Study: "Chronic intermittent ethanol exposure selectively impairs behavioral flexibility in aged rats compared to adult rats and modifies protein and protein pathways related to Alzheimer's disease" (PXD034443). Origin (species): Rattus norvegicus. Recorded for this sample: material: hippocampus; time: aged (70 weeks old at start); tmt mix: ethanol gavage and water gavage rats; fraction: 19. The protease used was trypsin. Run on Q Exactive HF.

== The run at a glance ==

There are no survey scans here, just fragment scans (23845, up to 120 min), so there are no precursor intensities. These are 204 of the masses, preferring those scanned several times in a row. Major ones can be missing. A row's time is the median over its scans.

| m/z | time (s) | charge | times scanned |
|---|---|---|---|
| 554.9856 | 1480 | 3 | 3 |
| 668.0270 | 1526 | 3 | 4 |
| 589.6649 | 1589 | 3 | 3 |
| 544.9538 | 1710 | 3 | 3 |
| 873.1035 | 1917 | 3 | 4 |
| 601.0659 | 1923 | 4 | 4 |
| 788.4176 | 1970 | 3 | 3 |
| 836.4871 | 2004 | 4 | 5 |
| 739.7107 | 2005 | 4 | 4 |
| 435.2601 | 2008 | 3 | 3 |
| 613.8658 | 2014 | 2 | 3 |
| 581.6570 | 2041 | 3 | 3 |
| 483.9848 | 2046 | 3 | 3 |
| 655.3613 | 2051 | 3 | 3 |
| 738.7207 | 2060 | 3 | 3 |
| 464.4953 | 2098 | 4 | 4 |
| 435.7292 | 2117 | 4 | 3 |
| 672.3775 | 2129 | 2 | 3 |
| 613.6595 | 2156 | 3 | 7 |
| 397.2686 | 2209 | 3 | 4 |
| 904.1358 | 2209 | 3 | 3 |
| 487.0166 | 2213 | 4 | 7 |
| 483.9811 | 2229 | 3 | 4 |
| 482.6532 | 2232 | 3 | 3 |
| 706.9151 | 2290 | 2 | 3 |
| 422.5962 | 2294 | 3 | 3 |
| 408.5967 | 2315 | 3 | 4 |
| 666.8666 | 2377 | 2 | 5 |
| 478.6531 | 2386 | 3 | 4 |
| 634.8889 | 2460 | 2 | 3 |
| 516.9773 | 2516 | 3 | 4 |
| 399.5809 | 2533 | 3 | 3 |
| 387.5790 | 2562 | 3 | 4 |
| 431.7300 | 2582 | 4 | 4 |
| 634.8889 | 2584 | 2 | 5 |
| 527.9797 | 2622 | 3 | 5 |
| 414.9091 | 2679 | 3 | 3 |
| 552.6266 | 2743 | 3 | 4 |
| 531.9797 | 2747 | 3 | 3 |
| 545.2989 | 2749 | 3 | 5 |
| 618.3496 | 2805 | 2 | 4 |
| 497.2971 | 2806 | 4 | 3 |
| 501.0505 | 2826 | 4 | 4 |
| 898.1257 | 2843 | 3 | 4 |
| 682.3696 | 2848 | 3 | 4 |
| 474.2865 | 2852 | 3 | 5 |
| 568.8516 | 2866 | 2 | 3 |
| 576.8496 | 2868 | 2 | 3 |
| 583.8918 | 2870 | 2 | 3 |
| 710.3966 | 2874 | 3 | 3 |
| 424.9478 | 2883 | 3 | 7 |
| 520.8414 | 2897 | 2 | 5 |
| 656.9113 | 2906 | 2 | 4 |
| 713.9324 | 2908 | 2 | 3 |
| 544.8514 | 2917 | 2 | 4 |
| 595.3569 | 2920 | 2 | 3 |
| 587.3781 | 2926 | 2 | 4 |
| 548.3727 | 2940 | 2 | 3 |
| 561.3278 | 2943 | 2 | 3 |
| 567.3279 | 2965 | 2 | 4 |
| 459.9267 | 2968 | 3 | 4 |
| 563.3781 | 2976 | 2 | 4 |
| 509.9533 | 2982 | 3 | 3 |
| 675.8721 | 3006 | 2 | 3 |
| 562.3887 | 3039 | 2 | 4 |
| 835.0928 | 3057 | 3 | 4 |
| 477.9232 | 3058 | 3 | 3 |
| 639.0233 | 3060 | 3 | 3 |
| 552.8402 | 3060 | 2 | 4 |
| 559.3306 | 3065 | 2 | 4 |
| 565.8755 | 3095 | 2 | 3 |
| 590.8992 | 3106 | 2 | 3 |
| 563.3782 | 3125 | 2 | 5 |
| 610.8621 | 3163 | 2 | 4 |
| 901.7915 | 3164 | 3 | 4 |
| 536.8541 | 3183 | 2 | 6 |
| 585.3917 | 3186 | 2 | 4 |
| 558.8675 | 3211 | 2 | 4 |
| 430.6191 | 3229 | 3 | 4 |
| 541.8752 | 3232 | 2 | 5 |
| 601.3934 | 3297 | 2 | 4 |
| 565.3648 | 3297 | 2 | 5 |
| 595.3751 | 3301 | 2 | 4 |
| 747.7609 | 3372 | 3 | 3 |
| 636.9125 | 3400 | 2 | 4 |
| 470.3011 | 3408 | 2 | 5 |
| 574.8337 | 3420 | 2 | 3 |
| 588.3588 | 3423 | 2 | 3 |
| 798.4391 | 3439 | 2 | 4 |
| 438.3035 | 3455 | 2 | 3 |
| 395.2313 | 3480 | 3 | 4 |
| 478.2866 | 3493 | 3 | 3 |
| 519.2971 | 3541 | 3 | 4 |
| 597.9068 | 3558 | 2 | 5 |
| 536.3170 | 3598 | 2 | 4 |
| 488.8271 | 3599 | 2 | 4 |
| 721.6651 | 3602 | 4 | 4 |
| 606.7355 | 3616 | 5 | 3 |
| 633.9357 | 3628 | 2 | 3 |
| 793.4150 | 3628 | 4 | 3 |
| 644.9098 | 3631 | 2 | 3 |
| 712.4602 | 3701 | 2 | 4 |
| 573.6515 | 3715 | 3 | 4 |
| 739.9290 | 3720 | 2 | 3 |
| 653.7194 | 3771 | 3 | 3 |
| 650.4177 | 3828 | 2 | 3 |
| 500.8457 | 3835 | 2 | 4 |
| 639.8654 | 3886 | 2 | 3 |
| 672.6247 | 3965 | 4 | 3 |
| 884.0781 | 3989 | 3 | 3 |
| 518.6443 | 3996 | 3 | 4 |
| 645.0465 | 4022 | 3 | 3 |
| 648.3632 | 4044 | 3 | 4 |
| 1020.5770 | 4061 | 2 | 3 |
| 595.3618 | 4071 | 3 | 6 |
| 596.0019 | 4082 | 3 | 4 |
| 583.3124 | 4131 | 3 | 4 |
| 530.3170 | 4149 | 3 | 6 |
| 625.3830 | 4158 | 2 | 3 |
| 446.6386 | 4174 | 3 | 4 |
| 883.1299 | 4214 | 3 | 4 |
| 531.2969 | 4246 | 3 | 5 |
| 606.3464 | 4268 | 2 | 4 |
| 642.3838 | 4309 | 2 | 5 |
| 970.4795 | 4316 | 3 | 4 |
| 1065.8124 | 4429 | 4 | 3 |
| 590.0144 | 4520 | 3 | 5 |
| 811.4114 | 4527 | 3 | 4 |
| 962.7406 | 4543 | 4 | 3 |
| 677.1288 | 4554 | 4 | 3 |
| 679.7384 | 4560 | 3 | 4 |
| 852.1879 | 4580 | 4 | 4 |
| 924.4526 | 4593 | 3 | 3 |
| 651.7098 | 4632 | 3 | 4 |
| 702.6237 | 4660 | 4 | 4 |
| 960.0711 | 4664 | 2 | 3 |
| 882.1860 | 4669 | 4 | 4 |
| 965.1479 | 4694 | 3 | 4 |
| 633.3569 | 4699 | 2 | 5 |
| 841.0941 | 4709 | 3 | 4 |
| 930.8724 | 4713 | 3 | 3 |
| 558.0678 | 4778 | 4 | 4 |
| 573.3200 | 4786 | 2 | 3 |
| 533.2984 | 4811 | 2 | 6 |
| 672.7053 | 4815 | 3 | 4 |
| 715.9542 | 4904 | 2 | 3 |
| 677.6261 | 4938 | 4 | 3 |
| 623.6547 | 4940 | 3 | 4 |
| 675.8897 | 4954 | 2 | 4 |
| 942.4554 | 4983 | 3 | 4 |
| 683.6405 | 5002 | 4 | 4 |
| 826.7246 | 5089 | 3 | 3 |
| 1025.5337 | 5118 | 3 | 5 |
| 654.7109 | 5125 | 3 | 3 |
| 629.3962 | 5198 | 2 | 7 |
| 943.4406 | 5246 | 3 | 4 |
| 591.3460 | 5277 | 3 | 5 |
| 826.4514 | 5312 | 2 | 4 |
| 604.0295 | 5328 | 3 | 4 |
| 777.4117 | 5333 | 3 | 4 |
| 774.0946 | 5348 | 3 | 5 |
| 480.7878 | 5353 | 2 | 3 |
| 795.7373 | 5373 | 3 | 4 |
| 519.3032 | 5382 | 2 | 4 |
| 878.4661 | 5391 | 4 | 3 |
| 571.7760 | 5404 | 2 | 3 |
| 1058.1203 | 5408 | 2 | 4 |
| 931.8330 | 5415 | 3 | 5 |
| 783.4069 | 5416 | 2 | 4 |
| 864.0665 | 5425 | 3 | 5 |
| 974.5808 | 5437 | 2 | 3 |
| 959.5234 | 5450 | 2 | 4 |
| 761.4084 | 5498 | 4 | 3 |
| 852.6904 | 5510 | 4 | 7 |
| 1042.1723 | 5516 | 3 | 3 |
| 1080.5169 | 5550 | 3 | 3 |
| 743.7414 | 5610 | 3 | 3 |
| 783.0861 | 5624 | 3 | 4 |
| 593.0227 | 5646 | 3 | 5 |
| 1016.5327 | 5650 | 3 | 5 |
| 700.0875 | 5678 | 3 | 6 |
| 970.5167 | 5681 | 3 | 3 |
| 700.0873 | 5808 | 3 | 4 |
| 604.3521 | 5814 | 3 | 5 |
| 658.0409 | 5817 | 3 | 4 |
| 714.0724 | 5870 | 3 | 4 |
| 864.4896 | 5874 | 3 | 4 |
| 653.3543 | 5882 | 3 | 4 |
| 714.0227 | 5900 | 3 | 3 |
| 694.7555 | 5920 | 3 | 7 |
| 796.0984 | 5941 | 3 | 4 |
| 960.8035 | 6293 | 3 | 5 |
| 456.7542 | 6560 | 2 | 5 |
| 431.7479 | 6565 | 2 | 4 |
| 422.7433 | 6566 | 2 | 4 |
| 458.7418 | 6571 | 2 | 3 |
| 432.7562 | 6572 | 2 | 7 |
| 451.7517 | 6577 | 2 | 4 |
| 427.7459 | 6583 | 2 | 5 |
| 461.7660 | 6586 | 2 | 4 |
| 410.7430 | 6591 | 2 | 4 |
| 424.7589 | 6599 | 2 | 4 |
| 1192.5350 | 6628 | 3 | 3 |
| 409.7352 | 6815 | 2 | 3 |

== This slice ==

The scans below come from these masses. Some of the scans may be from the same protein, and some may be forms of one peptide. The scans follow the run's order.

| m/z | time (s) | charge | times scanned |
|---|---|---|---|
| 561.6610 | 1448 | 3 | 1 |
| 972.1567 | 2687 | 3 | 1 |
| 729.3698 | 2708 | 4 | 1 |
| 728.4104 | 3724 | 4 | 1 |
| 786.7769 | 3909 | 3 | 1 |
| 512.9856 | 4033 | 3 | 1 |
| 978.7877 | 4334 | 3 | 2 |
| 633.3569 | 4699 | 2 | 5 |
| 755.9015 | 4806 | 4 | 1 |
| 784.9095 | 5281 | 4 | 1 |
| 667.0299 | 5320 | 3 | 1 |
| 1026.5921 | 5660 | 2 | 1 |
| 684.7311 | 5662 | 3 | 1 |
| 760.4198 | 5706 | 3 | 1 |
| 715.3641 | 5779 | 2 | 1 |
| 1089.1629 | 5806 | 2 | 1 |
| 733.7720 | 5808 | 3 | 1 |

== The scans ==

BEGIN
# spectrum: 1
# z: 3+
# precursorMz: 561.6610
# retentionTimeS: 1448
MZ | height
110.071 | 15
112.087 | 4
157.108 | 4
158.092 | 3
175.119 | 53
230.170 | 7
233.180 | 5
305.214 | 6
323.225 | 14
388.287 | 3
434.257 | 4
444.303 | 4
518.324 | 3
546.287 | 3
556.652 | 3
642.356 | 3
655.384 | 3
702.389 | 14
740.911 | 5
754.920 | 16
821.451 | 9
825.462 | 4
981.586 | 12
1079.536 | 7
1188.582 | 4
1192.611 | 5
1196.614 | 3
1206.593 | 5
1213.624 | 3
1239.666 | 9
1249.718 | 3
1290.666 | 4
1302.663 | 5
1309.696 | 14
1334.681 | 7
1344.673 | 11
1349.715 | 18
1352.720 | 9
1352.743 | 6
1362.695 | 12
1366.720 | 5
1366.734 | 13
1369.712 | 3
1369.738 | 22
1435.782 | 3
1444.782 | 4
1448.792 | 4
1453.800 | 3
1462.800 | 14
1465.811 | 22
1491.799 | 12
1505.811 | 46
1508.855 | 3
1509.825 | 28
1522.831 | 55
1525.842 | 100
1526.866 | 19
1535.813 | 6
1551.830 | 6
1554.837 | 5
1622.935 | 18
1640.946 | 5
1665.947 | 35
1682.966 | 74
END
Marked peaks: 112.087: imm. R-17, 157.108: y1-18, 158.092: y1-17, 175.119: y1, 305.214: tag ion, 434.257: b1, 444.303: y3, 702.389: y5, 981.586: b3, 1239.666: b5, 1249.718: y7, 1352.743: b6, 1508.855: b7, 1682.966: precursor
Candidates:
  (+304.21)-EK(+304.21)DEELRR (good, 95%)

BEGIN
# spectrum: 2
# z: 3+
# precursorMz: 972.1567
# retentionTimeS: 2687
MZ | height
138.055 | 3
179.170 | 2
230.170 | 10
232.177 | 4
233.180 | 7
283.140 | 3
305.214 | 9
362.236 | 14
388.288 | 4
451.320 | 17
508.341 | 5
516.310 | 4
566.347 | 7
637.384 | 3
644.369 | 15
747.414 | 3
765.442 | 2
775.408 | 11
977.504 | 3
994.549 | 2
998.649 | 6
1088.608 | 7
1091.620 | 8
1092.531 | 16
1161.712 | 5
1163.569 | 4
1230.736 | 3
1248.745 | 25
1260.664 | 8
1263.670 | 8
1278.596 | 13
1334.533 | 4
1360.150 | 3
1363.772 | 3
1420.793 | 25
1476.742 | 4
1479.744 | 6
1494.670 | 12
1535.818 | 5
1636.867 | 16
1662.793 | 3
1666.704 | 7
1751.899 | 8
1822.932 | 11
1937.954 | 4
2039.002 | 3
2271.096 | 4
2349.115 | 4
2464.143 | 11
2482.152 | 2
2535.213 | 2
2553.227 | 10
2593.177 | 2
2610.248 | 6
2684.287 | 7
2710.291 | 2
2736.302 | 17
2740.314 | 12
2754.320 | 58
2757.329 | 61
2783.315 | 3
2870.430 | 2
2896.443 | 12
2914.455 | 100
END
Marked peaks: 283.140: internal PGQ, 305.214: tag ion, 362.236: b1, 451.320: y1, 516.310: b3, 566.347: y2, 644.369: b4, 747.414: a5, 775.408: b5, 977.504: b7, 998.649: y3, 1092.531: b8, 1161.712: y4, 1163.569: b9, 1230.736: y5-18, 1248.745: y5, 1278.596: b10, 1363.772: y6, 1420.793: y7, 1494.670: b12, 1535.818: y8, 1636.867: y9, 1666.704: b14, 1751.899: y10, 1822.932: y11, 1937.954: y12, 2039.002: y13, 2271.096: y15, 2349.115: b17, 2464.143: b18, 2535.213: y18-18, 2553.227: y18, 2914.455: precursor
Candidates:
  (+304.21)-GPGQMTTN(+0.98)ADTDGDSYK(+304.21)DK(+304.21) (firm, 99%)

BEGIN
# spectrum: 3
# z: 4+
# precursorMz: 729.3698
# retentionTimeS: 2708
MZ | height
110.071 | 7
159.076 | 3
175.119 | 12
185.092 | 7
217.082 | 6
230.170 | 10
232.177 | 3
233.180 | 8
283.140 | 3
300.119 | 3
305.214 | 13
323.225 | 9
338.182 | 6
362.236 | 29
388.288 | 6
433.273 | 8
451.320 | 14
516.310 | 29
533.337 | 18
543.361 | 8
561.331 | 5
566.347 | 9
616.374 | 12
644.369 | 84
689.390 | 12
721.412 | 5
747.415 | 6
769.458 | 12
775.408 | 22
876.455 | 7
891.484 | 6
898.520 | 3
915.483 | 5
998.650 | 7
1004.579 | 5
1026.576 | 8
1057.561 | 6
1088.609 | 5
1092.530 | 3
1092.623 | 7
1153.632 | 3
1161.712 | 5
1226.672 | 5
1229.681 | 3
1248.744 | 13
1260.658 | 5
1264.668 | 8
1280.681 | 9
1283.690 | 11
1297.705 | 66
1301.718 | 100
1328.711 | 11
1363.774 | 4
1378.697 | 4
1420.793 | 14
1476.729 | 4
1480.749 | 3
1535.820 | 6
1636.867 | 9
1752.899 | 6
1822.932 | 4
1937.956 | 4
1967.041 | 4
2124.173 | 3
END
Same neutral mass as scan 2, in a different charge state and at about the same time. Shared peaks include scan 2's y4, y5, y6, y7, y8, y9, y11 and y12.
Marked peaks: 283.140: internal PGQ, 305.214: tag ion, 362.236: b1, 451.320: y1, 516.310: b3, 566.347: y2, 616.374: a4, 644.369: b4, 747.415: a5, 775.408: b5, 876.455: b6, 998.650: y3, 1092.530: b8, 1161.712: y4, 1248.744: y5, 1363.774: y6, 1420.793: y7, 1535.820: y8, 1636.867: y9, 1822.932: y11, 1937.956: y12
Candidates:
  (+304.21)-GPGQMTTN(+0.98)ADTDGDSYK(+304.21)DK(+304.21) (good, 90%)

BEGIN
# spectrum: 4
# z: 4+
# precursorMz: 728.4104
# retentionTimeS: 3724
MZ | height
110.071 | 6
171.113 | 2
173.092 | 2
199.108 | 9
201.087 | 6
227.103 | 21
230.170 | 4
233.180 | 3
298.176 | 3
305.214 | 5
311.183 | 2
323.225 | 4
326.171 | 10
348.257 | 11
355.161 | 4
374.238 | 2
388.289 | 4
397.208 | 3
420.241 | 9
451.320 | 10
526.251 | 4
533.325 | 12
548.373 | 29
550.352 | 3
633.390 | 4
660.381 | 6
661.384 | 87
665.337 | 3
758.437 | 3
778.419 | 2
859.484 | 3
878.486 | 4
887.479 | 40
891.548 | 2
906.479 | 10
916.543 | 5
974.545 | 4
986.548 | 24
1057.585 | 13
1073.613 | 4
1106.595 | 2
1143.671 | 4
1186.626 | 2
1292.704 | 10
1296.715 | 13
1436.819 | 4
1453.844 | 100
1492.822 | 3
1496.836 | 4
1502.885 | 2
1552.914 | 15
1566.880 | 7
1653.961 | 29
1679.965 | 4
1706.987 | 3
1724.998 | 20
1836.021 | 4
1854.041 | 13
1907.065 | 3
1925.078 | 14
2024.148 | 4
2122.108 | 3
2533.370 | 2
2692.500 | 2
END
Marked peaks: 171.113: internal VA, 173.092: internal AT, 199.108: internal PE-28, 201.087: internal AE, 227.103: internal PE, 298.176: internal TVP, 305.214: tag ion, 311.183: internal PGR, 326.171: internal PEV, 355.161: internal QPE, 397.208: internal PEVA, 420.241: b1, 451.320: y1, 526.251: internal PEVAE, 533.325: b2, 548.373: y2, 633.390: a3, 661.384: b3, 758.437: b4, 859.484: a5, 887.479: b5, 986.548: b6, 1057.585: b7, 1143.671: y8, 1186.626: b8, 1436.819: y11-17, 1453.844: y11, 1552.914: y12, 1653.961: y13, 1706.987: y14-18, 1724.998: y14, 1836.021: y15-18, 1854.041: y15, 1907.065: y16-18, 1925.078: y16, 2024.148: y17, 2122.108: b18
Candidates:
  (+304.21)-DIQPEVAEATVPGRPGAELQPK(+304.21) (firm, 99%)

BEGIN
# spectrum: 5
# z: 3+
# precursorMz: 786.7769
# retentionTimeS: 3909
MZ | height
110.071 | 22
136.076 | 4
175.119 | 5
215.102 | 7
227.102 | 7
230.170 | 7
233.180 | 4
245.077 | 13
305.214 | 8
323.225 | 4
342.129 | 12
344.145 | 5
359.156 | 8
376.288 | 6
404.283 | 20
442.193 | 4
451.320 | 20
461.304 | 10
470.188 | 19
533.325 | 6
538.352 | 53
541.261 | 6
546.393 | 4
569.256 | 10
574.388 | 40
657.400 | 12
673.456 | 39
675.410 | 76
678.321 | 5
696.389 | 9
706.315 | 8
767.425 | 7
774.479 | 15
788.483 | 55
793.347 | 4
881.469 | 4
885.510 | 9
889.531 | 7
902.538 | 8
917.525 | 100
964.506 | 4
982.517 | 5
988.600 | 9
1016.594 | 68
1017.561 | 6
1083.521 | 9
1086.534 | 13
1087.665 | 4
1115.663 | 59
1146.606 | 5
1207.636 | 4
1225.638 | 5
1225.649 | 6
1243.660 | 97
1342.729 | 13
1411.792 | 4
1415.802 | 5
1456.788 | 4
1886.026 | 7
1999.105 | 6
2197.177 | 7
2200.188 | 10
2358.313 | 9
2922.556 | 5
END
Marked peaks: 110.071: imm. H, 215.102: internal VD, 227.102: internal PE, 245.077: internal DE, 305.214: tag ion, 342.129: internal PED, 344.145: internal VDE, 376.288: a1, 404.283: b1, 451.320: y1, 461.304: b2, 470.188: internal PEDQ, 538.352: y2, 546.393: a3, 569.256: internal PEDQV, 574.388: b3, 657.400: y3-18, 673.456: b4, 675.410: y3, 706.315: internal PEDQVH, 774.479: y4, 788.483: b5, 885.510: y5-17, 889.531: a6, 902.538: y5, 917.525: b6, 988.600: a7, 1016.594: b7, 1017.561: y6, 1087.665: a8, 1115.663: b8, 1146.606: y7, 1225.649: y8-18, 1243.660: y8, 1342.729: y9, 1456.788: b11, 2358.313: precursor
Candidates:
  (+304.21)-VGLVDEVVPEDQVHSK(+304.21) (firm, 99%)

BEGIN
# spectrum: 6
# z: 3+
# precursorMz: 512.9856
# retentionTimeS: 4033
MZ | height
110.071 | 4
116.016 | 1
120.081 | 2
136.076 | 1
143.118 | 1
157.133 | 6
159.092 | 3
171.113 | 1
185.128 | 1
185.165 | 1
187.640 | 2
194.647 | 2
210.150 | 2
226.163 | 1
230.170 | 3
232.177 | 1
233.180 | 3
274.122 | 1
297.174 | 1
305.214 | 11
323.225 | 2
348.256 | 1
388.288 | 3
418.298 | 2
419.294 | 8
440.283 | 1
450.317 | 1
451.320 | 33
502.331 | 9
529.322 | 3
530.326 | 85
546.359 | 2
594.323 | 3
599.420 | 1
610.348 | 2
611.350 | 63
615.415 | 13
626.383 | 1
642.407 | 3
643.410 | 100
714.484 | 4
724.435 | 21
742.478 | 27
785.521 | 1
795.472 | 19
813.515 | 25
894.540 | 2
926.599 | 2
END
Marked peaks: 143.118: internal VA-28, 157.133: internal AL-28, 171.113: internal VA, 185.128: internal AL, 226.163: y1^2, 274.122: internal LC(+57.02), 305.214: tag ion, 451.320: y1, 502.331: a2, 530.326: b2, 594.323: y2-17, 611.350: y2, 615.415: a3, 626.383: b3-17, 643.410: b3, 714.484: a4, 724.435: y3, 742.478: b4, 785.521: a5, 795.472: y4, 813.515: b5, 894.540: y5, 926.599: b6
Candidates:
  (+304.21)-PQLVALC(+57.02)K(+304.21) (firm, 99%)

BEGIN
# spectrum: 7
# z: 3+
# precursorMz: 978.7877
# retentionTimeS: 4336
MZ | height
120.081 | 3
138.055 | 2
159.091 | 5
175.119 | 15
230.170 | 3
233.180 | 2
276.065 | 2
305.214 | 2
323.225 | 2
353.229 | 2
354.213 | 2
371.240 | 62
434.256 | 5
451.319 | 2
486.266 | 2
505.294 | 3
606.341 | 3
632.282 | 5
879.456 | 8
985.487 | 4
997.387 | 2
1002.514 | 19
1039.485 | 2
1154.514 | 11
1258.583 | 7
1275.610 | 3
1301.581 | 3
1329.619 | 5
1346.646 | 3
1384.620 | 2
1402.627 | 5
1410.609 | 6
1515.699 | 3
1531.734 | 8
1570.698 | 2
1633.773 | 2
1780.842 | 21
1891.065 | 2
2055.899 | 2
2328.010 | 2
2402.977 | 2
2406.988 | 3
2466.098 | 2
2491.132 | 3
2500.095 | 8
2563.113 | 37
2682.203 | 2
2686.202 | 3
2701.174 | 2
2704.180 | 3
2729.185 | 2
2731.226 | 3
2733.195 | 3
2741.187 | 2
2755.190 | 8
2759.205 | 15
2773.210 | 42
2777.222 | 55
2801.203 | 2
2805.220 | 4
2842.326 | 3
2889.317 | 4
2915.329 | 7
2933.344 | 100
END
Marked peaks: 120.081: imm. F, 159.091: imm. W, 175.119: y1, 305.214: tag ion, 353.229: y3-18, 354.213: y3-17, 371.240: y3, 434.256: b1, 486.266: y4, 505.294: b2, 606.341: b3, 879.456: b5, 985.487: y8-17, 1002.514: y8, 1039.485: b6, 1154.514: b7, 1258.583: y11-17, 1275.610: y11, 1301.581: b8, 1329.619: y12-17, 1346.646: y12, 1384.620: b9-18, 1402.627: b9, 1515.699: y13-17, 1570.698: b10-18, 1633.773: y14, 1780.842: y15, 2055.899: y17
Candidates:
  (+304.21)-EATC(+57.02)IC(+57.02)DFTWAGTDC(+57.02)SIRDPVR (firm, 99%)

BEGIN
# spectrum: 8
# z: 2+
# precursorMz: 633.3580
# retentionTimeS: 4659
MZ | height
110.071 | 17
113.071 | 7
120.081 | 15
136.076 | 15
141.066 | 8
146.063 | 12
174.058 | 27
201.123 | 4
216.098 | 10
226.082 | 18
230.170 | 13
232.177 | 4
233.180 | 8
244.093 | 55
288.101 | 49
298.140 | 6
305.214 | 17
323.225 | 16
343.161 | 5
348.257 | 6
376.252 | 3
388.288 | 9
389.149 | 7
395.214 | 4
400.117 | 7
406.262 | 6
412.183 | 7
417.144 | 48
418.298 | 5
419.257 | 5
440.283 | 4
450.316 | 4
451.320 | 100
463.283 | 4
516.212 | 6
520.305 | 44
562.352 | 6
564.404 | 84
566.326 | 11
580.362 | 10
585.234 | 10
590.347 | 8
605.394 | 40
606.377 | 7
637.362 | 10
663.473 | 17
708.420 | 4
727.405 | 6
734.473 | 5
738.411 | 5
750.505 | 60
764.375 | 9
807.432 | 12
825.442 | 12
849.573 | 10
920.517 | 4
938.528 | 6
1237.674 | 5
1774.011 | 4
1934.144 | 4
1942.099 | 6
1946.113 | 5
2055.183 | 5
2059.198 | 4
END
Marked peaks: 146.063: a1, 174.058: b1, 216.098: internal NE-28, 226.082: internal NE-18, 244.093: internal NE, 288.101: b2, 305.214: tag ion, 343.161: internal NEV, 389.149: a3, 400.117: b3-17, 417.144: b3, 451.320: y1, 516.212: b4, 564.404: y2, 585.234: b5-18, 663.473: y3, 750.505: y4, 849.573: y5
Candidates:
  (+42.01)-MNEVSVIK(+304.21) (firm, 99%)
Likely also present: (+304.21)-NFATSLYSM(+15.99)IK(+304.21), 3+, precursor 633.69. Ions: 566.326: b2, 637.362: b3, 738.411: b4, 825.442: b5, 938.528: b6

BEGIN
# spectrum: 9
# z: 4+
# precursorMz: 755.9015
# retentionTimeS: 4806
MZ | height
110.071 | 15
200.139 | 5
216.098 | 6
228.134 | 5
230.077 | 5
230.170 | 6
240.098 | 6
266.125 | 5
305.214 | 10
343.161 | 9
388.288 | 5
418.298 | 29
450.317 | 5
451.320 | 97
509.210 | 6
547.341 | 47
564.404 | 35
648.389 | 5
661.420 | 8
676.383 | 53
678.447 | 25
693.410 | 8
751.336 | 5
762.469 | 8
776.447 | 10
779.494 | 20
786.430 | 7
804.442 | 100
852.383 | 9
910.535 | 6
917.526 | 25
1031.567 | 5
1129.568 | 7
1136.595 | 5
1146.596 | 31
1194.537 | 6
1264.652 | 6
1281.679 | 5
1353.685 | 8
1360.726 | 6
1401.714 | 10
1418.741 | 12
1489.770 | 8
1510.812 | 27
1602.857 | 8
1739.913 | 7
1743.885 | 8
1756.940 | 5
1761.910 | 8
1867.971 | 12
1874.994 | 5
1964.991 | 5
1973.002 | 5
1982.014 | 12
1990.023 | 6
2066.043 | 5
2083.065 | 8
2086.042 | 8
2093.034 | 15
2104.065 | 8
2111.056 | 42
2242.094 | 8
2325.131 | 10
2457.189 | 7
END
Marked peaks: 110.071: imm. H, 200.139: internal LN-28, 216.098: internal TN, 228.134: internal LN, 230.077: internal ND, 266.125: internal HQ, 305.214: tag ion, 343.161: internal LND, 418.298: b1, 451.320: y1, 509.210: internal HQNE, 547.341: b2, 564.404: y2, 648.389: a3, 661.420: y3-17, 676.383: b3, 678.447: y3, 762.469: y4-17, 776.447: a4, 779.494: y4, 786.430: b4-18, 804.442: b4, 910.535: y5, 917.526: b5, 1031.567: b6, 1129.568: b7-17, 1136.595: y7-17, 1146.596: b7, 1264.652: y8-17, 1281.679: y8, 1360.726: b9, 1401.714: y9-17, 1418.741: y9, 1489.770: b10, 1602.857: b11, 1739.913: b12, 1761.910: y12, 1867.971: b13, 1874.994: y13, 1964.991: b14-17, 1973.002: y14-17, 1982.014: b14, 1990.023: y14, 2083.065: a15, 2086.042: y15-18, 2093.034: b15-18, 2104.065: y15, 2111.056: b15, 2242.094: b16, 2325.131: b17-18, 2457.189: b18
Candidates:
  (+304.21)-LEEQLNDLTELHQNEMTNLK(+304.21) (firm, 99%)

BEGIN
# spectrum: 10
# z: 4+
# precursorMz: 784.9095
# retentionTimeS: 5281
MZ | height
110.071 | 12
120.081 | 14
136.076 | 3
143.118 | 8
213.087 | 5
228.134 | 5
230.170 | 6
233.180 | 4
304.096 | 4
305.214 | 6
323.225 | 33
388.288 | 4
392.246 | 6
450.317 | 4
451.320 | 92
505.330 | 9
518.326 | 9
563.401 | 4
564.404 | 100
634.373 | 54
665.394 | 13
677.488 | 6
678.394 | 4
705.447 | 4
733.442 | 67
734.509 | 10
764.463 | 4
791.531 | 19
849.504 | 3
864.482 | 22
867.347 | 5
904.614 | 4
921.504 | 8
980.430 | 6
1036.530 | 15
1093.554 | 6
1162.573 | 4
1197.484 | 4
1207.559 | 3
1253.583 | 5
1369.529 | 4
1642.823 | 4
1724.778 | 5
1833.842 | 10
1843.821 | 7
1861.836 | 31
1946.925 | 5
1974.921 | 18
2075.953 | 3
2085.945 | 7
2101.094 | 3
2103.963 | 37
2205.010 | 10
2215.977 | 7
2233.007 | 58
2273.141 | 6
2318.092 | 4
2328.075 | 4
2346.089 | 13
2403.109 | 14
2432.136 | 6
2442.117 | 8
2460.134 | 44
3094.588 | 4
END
Marked peaks: 110.071: imm. H, 228.134: internal LN, 304.096: internal MGD, 305.214: tag ion, 392.246: b1, 451.320: y1, 505.330: b2, 564.404: y2, 634.373: b3, 677.488: y3, 705.447: a4, 733.442: b4, 734.509: y4, 791.531: y5, 864.482: b5, 904.614: y6, 921.504: b6, 1036.530: b7, 1093.554: b8, 1253.583: b9, 1724.778: b13, 1833.842: a14, 1843.821: b14-18, 1861.836: b14, 1946.925: a15, 1974.921: b15, 2085.945: b16-18, 2101.094: y16, 2103.963: b16, 2205.010: a17, 2215.977: b17-17, 2233.007: b17, 2273.141: y18, 2318.092: a18, 2328.075: b18-18, 2346.089: b18, 2403.109: b19, 2432.136: a20, 2442.117: b20-18, 2460.134: b20
Candidates:
  (+304.21)-SIEVMGDGC(+57.02)LNDEHLEELGGILK(+304.21) (firm, 99%)

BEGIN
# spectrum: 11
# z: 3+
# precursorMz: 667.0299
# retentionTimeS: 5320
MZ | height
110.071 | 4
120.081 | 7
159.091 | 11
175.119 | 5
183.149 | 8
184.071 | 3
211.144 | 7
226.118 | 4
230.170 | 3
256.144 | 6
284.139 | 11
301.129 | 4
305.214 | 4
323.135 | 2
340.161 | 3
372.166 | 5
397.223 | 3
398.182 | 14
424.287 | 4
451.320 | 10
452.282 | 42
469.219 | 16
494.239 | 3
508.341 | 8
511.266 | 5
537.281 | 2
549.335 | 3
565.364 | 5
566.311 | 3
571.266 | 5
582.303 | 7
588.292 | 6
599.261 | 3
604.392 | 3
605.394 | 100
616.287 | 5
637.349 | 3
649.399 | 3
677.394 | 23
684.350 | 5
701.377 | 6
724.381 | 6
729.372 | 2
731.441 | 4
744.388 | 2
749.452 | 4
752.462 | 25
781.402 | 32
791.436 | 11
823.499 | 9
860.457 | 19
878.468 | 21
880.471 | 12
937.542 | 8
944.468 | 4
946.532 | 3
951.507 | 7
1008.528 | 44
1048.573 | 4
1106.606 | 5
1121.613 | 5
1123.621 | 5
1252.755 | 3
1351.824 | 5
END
Marked peaks: 120.081: imm. F, 175.119: y1, 226.118: internal PQ, 305.214: tag ion, 340.161: internal PQN, 424.287: a1, 452.282: b1, 549.335: b2, 566.311: y4, 637.349: y5, 649.399: a3, 677.394: b3, 724.381: y6, 781.402: y7, 791.436: b4, 860.457: b5-18, 878.468: b5, 880.471: y8, 951.507: y9, 1008.528: y10, 1048.573: b7, 1121.613: y11
Candidates:
  (+304.21)-FPQNSIGAVGSAMFLR (firm, 99%)

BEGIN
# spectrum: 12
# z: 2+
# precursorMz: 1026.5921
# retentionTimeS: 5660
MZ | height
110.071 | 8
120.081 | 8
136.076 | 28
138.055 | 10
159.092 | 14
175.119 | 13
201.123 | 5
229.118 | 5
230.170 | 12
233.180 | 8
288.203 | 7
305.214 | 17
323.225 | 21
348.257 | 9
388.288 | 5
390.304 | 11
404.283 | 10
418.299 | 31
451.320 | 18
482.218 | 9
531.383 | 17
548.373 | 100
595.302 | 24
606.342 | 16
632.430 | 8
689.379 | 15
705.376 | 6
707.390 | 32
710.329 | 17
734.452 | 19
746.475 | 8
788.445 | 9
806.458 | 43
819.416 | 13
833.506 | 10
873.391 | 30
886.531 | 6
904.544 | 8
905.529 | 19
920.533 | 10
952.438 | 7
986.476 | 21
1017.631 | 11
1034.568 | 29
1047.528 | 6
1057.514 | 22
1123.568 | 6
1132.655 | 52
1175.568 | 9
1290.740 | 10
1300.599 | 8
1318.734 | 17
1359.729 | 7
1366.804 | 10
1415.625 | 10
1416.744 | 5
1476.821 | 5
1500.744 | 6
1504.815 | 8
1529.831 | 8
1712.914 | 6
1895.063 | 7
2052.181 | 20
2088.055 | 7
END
Marked peaks: 159.092: imm. W, 305.214: tag ion, 390.304: a1, 418.299: b1, 451.320: y1, 531.383: b2, 548.373: y2, 632.430: b3, 734.452: y3, 746.475: b4, 833.506: b5, 886.531: b6-18, 904.544: b6, 920.533: y4, 1017.631: b7, 1132.655: b8, 1290.740: a9, 1318.734: b9, 1476.821: a10, 1504.815: b10, 2052.181: precursor
Candidates:
  (+304.21)-IITNSALDWWPK(+304.21) (firm, 99%)
Likely also present: (+304.21)-GIDDNLDEIPDGEMPQVDHLVFMVHGIGPVC(+57.02)DLR, 4+, precursor 1027.50. Ions: 175.119: y1, 288.203: y2, 705.376: b4, 819.416: b5, 1047.528: b7, 1123.568: y10, 1500.744: y13

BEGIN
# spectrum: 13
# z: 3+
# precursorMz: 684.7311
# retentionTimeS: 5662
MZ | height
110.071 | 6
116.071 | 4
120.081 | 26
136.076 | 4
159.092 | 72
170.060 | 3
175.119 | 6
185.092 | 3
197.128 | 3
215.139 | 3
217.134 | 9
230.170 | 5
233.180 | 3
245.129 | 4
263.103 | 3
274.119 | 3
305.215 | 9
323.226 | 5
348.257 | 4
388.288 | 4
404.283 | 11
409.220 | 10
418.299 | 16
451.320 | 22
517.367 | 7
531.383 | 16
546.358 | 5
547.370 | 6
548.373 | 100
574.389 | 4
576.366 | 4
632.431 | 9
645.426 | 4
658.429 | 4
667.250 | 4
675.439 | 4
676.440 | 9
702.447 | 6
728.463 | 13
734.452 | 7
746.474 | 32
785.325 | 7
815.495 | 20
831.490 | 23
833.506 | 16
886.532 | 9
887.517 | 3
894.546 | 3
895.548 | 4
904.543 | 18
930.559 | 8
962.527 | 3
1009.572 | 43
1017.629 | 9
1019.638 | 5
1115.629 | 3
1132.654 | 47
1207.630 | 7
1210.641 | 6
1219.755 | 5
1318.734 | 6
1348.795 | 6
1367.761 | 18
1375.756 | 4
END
Same neutral mass as scan 12, at another charge and at about the same time. The peaks in common include scan 12's b5, b6, b7, b8, b9, y1, y2 and y3.
Marked peaks: 159.092: imm. W, 197.128: internal IT-18, 215.139: internal IT, 305.215: tag ion, 418.299: b1, 451.320: y1, 531.383: b2, 548.373: y2, 632.431: b3, 728.463: b4-18, 734.452: y3, 746.474: b4, 815.495: b5-18, 833.506: b5, 886.532: b6-18, 887.517: b6-17, 904.543: b6, 1017.629: b7, 1115.629: b8-17, 1132.654: b8, 1318.734: b9
Candidates:
  (+304.21)-IITNSALDWWPK(+304.21) (firm, 99%)

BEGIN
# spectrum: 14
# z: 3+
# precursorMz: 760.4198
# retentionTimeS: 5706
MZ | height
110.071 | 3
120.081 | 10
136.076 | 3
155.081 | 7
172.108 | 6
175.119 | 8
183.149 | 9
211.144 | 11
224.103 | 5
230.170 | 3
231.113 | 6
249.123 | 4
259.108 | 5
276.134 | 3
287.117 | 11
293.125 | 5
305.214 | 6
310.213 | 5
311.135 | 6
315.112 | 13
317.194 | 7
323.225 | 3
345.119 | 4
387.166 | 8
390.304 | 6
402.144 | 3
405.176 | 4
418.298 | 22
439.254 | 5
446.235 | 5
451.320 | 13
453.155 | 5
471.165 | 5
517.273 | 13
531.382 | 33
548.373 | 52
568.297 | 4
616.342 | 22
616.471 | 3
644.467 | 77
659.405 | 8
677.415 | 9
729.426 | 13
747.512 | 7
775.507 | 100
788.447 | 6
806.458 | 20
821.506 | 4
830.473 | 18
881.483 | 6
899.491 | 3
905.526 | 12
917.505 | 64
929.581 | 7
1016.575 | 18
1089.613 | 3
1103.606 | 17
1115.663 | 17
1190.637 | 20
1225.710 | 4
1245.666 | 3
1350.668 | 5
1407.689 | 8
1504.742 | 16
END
Marked peaks: 155.081: internal PG, 175.119: y1, 305.214: tag ion, 315.112: internal PGC(+57.02), 317.194: y3, 390.304: a1, 402.144: internal PGC(+57.02)S, 418.298: b1, 446.235: y4, 517.273: y5, 531.382: b2, 616.342: y6, 616.471: a3, 644.467: b3, 729.426: y7, 747.512: a4, 775.507: b4, 830.473: y8, 899.491: y9-18, 917.505: y9, 929.581: b6, 1016.575: y10, 1089.613: b7, 1103.606: y11, 1190.637: y12, 1245.666: b9-18, 1350.668: y13, 1407.689: y14, 1504.742: y15
Candidates:
  (+304.21)-IILMPGC(+57.02)SSVSTLVAEAAR (firm, 99%)

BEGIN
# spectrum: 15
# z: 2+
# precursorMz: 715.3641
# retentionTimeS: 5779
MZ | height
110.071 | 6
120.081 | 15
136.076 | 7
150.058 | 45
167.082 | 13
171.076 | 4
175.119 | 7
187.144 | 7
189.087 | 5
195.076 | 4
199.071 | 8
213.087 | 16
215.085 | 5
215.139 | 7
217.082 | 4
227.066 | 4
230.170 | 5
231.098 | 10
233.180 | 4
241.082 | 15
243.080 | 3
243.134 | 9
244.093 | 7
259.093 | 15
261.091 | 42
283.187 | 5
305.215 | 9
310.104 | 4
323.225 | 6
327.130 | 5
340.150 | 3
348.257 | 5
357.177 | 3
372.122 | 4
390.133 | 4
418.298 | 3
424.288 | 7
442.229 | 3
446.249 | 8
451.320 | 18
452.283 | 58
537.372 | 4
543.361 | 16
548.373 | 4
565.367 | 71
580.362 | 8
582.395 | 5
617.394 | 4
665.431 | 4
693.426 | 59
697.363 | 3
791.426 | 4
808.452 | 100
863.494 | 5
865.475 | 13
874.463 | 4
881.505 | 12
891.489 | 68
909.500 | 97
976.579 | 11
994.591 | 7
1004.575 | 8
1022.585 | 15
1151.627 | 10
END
Marked peaks: 120.081: imm. F, 150.058: y1, 187.144: internal TI-28, 189.087: internal DT-28, 199.071: internal DT-18, 215.139: internal TI, 217.082: internal DT, 231.098: internal EE-28, 241.082: internal EE-18, 243.134: internal IE, 244.093: internal QD, 259.093: internal EE, 261.091: y2-18, 305.215: tag ion, 357.177: internal LQD, 390.133: y3-18, 424.288: a1, 452.283: b1, 537.372: a2, 565.367: b2, 665.431: a3, 693.426: b3, 791.426: b4-17, 808.452: b4, 881.505: a5, 891.489: b5-18, 909.500: b5, 994.591: a6, 1004.575: b6-18, 1022.585: b6, 1151.627: b7
Candidates:
  (+304.21)-FLQDTIEEM (firm, 99%)

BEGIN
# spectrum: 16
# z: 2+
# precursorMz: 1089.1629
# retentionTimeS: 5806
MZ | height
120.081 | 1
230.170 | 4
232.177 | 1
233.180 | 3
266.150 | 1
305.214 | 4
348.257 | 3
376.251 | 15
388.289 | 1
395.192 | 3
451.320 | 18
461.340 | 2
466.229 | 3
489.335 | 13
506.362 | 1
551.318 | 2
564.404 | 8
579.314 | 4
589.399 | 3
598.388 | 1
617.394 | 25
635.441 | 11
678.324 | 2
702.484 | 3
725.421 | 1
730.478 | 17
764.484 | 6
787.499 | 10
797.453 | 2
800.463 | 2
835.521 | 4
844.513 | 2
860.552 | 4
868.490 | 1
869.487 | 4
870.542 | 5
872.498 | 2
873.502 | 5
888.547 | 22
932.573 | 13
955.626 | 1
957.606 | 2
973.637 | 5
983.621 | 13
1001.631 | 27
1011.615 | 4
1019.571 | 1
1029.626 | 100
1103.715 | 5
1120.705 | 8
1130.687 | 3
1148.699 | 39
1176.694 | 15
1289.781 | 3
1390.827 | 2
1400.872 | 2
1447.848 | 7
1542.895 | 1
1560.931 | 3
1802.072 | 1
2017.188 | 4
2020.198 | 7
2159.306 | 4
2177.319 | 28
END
Marked peaks: 120.081: imm. F, 266.150: internal PPA, 305.214: tag ion, 348.257: a1, 376.251: b1, 395.192: internal PPAE, 451.320: y1, 461.340: a2, 466.229: internal PPAEA, 489.335: b2, 564.404: y2, 579.314: internal PPAEAL, 589.399: a3, 617.394: b3, 635.441: y3, 702.484: a4, 730.478: b4, 764.484: y4, 787.499: b5, 835.521: y5, 860.552: a6, 870.542: b6-18, 888.547: b6, 932.573: y6, 973.637: a7, 983.621: b7-18, 1001.631: b7, 1011.615: y7-18, 1029.626: y7, 1120.705: a8, 1130.687: b8-18, 1148.699: b8, 1176.694: y8, 1289.781: y9, 1390.827: y10, 1447.848: y11, 1542.895: b12, 1560.931: y12, 1802.072: y14, 2177.319: precursor
Candidates:
  (+304.21)-ALQLGTLFPPAEALK(+304.21) (firm, 99%)

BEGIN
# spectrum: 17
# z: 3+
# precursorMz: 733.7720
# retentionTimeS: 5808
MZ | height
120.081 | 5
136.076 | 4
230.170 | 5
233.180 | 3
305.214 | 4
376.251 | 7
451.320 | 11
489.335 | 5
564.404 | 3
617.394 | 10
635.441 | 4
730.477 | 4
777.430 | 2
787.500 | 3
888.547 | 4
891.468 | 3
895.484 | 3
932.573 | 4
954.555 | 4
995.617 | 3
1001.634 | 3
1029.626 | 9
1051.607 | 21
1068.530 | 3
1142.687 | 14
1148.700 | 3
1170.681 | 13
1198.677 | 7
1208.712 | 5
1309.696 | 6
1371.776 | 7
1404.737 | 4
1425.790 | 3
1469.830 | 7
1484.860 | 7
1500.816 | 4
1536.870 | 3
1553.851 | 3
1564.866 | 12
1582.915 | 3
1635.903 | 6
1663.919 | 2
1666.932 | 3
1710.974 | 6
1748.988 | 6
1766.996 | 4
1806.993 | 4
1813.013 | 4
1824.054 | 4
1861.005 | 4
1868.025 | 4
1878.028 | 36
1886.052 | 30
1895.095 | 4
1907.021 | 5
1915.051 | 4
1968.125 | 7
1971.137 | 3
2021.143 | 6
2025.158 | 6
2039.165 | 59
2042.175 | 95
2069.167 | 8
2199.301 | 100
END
Against scan 16, the neutral mass is about 21.98 Da heavier. Recurring here: scan 16's b4, b5, b6, b7, b8, y1, y2 and y3. Shifted by that mass: that scan's b12 to 1564.866, y6 to 954.555, y7 to 1051.607, y8 to 1198.677, y11 to 1469.830.
Marked peaks: 120.081: imm. F, 305.214: tag ion, 376.251: b1, 451.320: y1, 489.335: b2, 564.404: y2, 617.394: b3, 635.441: y3, 730.477: b4, 787.500: b5, 888.547: b6, 954.555: y6, 1001.634: b7, 1051.607: y7, 1148.700: b8, 1198.677: y8, 1469.830: y11, 1536.870: a12, 1564.866: b12, 1582.915: y12, 1635.903: b13, 1710.974: y13, 1748.988: b14, 1824.054: y14, 2199.301: precursor
Candidates:
  (+304.21)-ALQLGTLFPPAEALK(+304.21) plus a sodium ion in place of a proton (+21.982 Da), site not determined (good, 90%)

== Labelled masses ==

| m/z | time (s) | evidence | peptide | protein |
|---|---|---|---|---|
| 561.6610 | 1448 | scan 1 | (+304.21)-EK(+304.21)DEELRR | Septin4 (or a close relative) |
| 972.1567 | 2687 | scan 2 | (+304.21)-GPGQMTTN(+0.98)ADTDGDSYK(+304.21)DK(+304.21) | Add2 |
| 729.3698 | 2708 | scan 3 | (+304.21)-GPGQMTTN(+0.98)ADTDGDSYK(+304.21)DK(+304.21) | Add2 |
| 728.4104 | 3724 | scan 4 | (+304.21)-DIQPEVAEATVPGRPGAELQPK(+304.21) | Letm1 |
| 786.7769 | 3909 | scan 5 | (+304.21)-VGLVDEVVPEDQVHSK(+304.21) | Eci1 |
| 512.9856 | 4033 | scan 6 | (+304.21)-PQLVALC(+57.02)K(+304.21) | Letm1 (or a close relative) |
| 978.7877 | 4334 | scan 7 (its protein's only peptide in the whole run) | (+304.21)-EATC(+57.02)IC(+57.02)DFTWAGTDC(+57.02)SIRDPVR | Adam23 (rests on one peptide) |
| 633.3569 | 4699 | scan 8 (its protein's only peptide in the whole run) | (+42.01)-MNEVSVIK(+304.21) | Akt2 (rests on one peptide) |
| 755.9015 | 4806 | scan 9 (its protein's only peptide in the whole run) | (+304.21)-LEEQLNDLTELHQNEMTNLK(+304.21) | Tmcc2 (rests on one peptide) |
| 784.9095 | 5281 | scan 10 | (+304.21)-SIEVMGDGC(+57.02)LNDEHLEELGGILK(+304.21) | Ranbp6 |
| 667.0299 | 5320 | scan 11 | (+304.21)-FPQNSIGAVGSAMFLR | Nf1 |
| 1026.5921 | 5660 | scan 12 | (+304.21)-IITNSALDWWPK(+304.21) | a variant or close relative of Nf1 |
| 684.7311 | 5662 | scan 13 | (+304.21)-IITNSALDWWPK(+304.21) | a variant or close relative of Nf1 |
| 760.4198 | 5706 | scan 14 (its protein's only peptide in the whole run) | (+304.21)-IILMPGC(+57.02)SSVSTLVAEAAR | Gabbr1 (rests on one peptide) |
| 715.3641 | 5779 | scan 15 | (+304.21)-FLQDTIEEM | Letm1 |
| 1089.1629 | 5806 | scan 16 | (+304.21)-ALQLGTLFPPAEALK(+304.21) | Eci1 |
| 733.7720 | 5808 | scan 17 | (+304.21)-ALQLGTLFPPAEALK(+304.21) and a sodium ion in place of a proton (+21.982 Da), position not fixed by the fragments | Eci1 |

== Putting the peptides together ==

- Scans 4, 6 and 15: 3 peptides of Mitochondrial proton/calcium exchanger protein (Letm1, Q5XIN6). These scans cover residues 262-270, 323-330 and 492-513 of its 739 residues. 1 of the peptides could also come from a close relative.
- Scans 5, 16 and 17: 2 peptides of Enoyl-CoA delta isomerase 1, mitochondrial (Eci1, P23965). These scans cover residues 192-222 of its 289 residues.
- Scans 11, 12 and 13: 2 peptides of Neurofibromin (Nf1, P97526) or of its close relatives.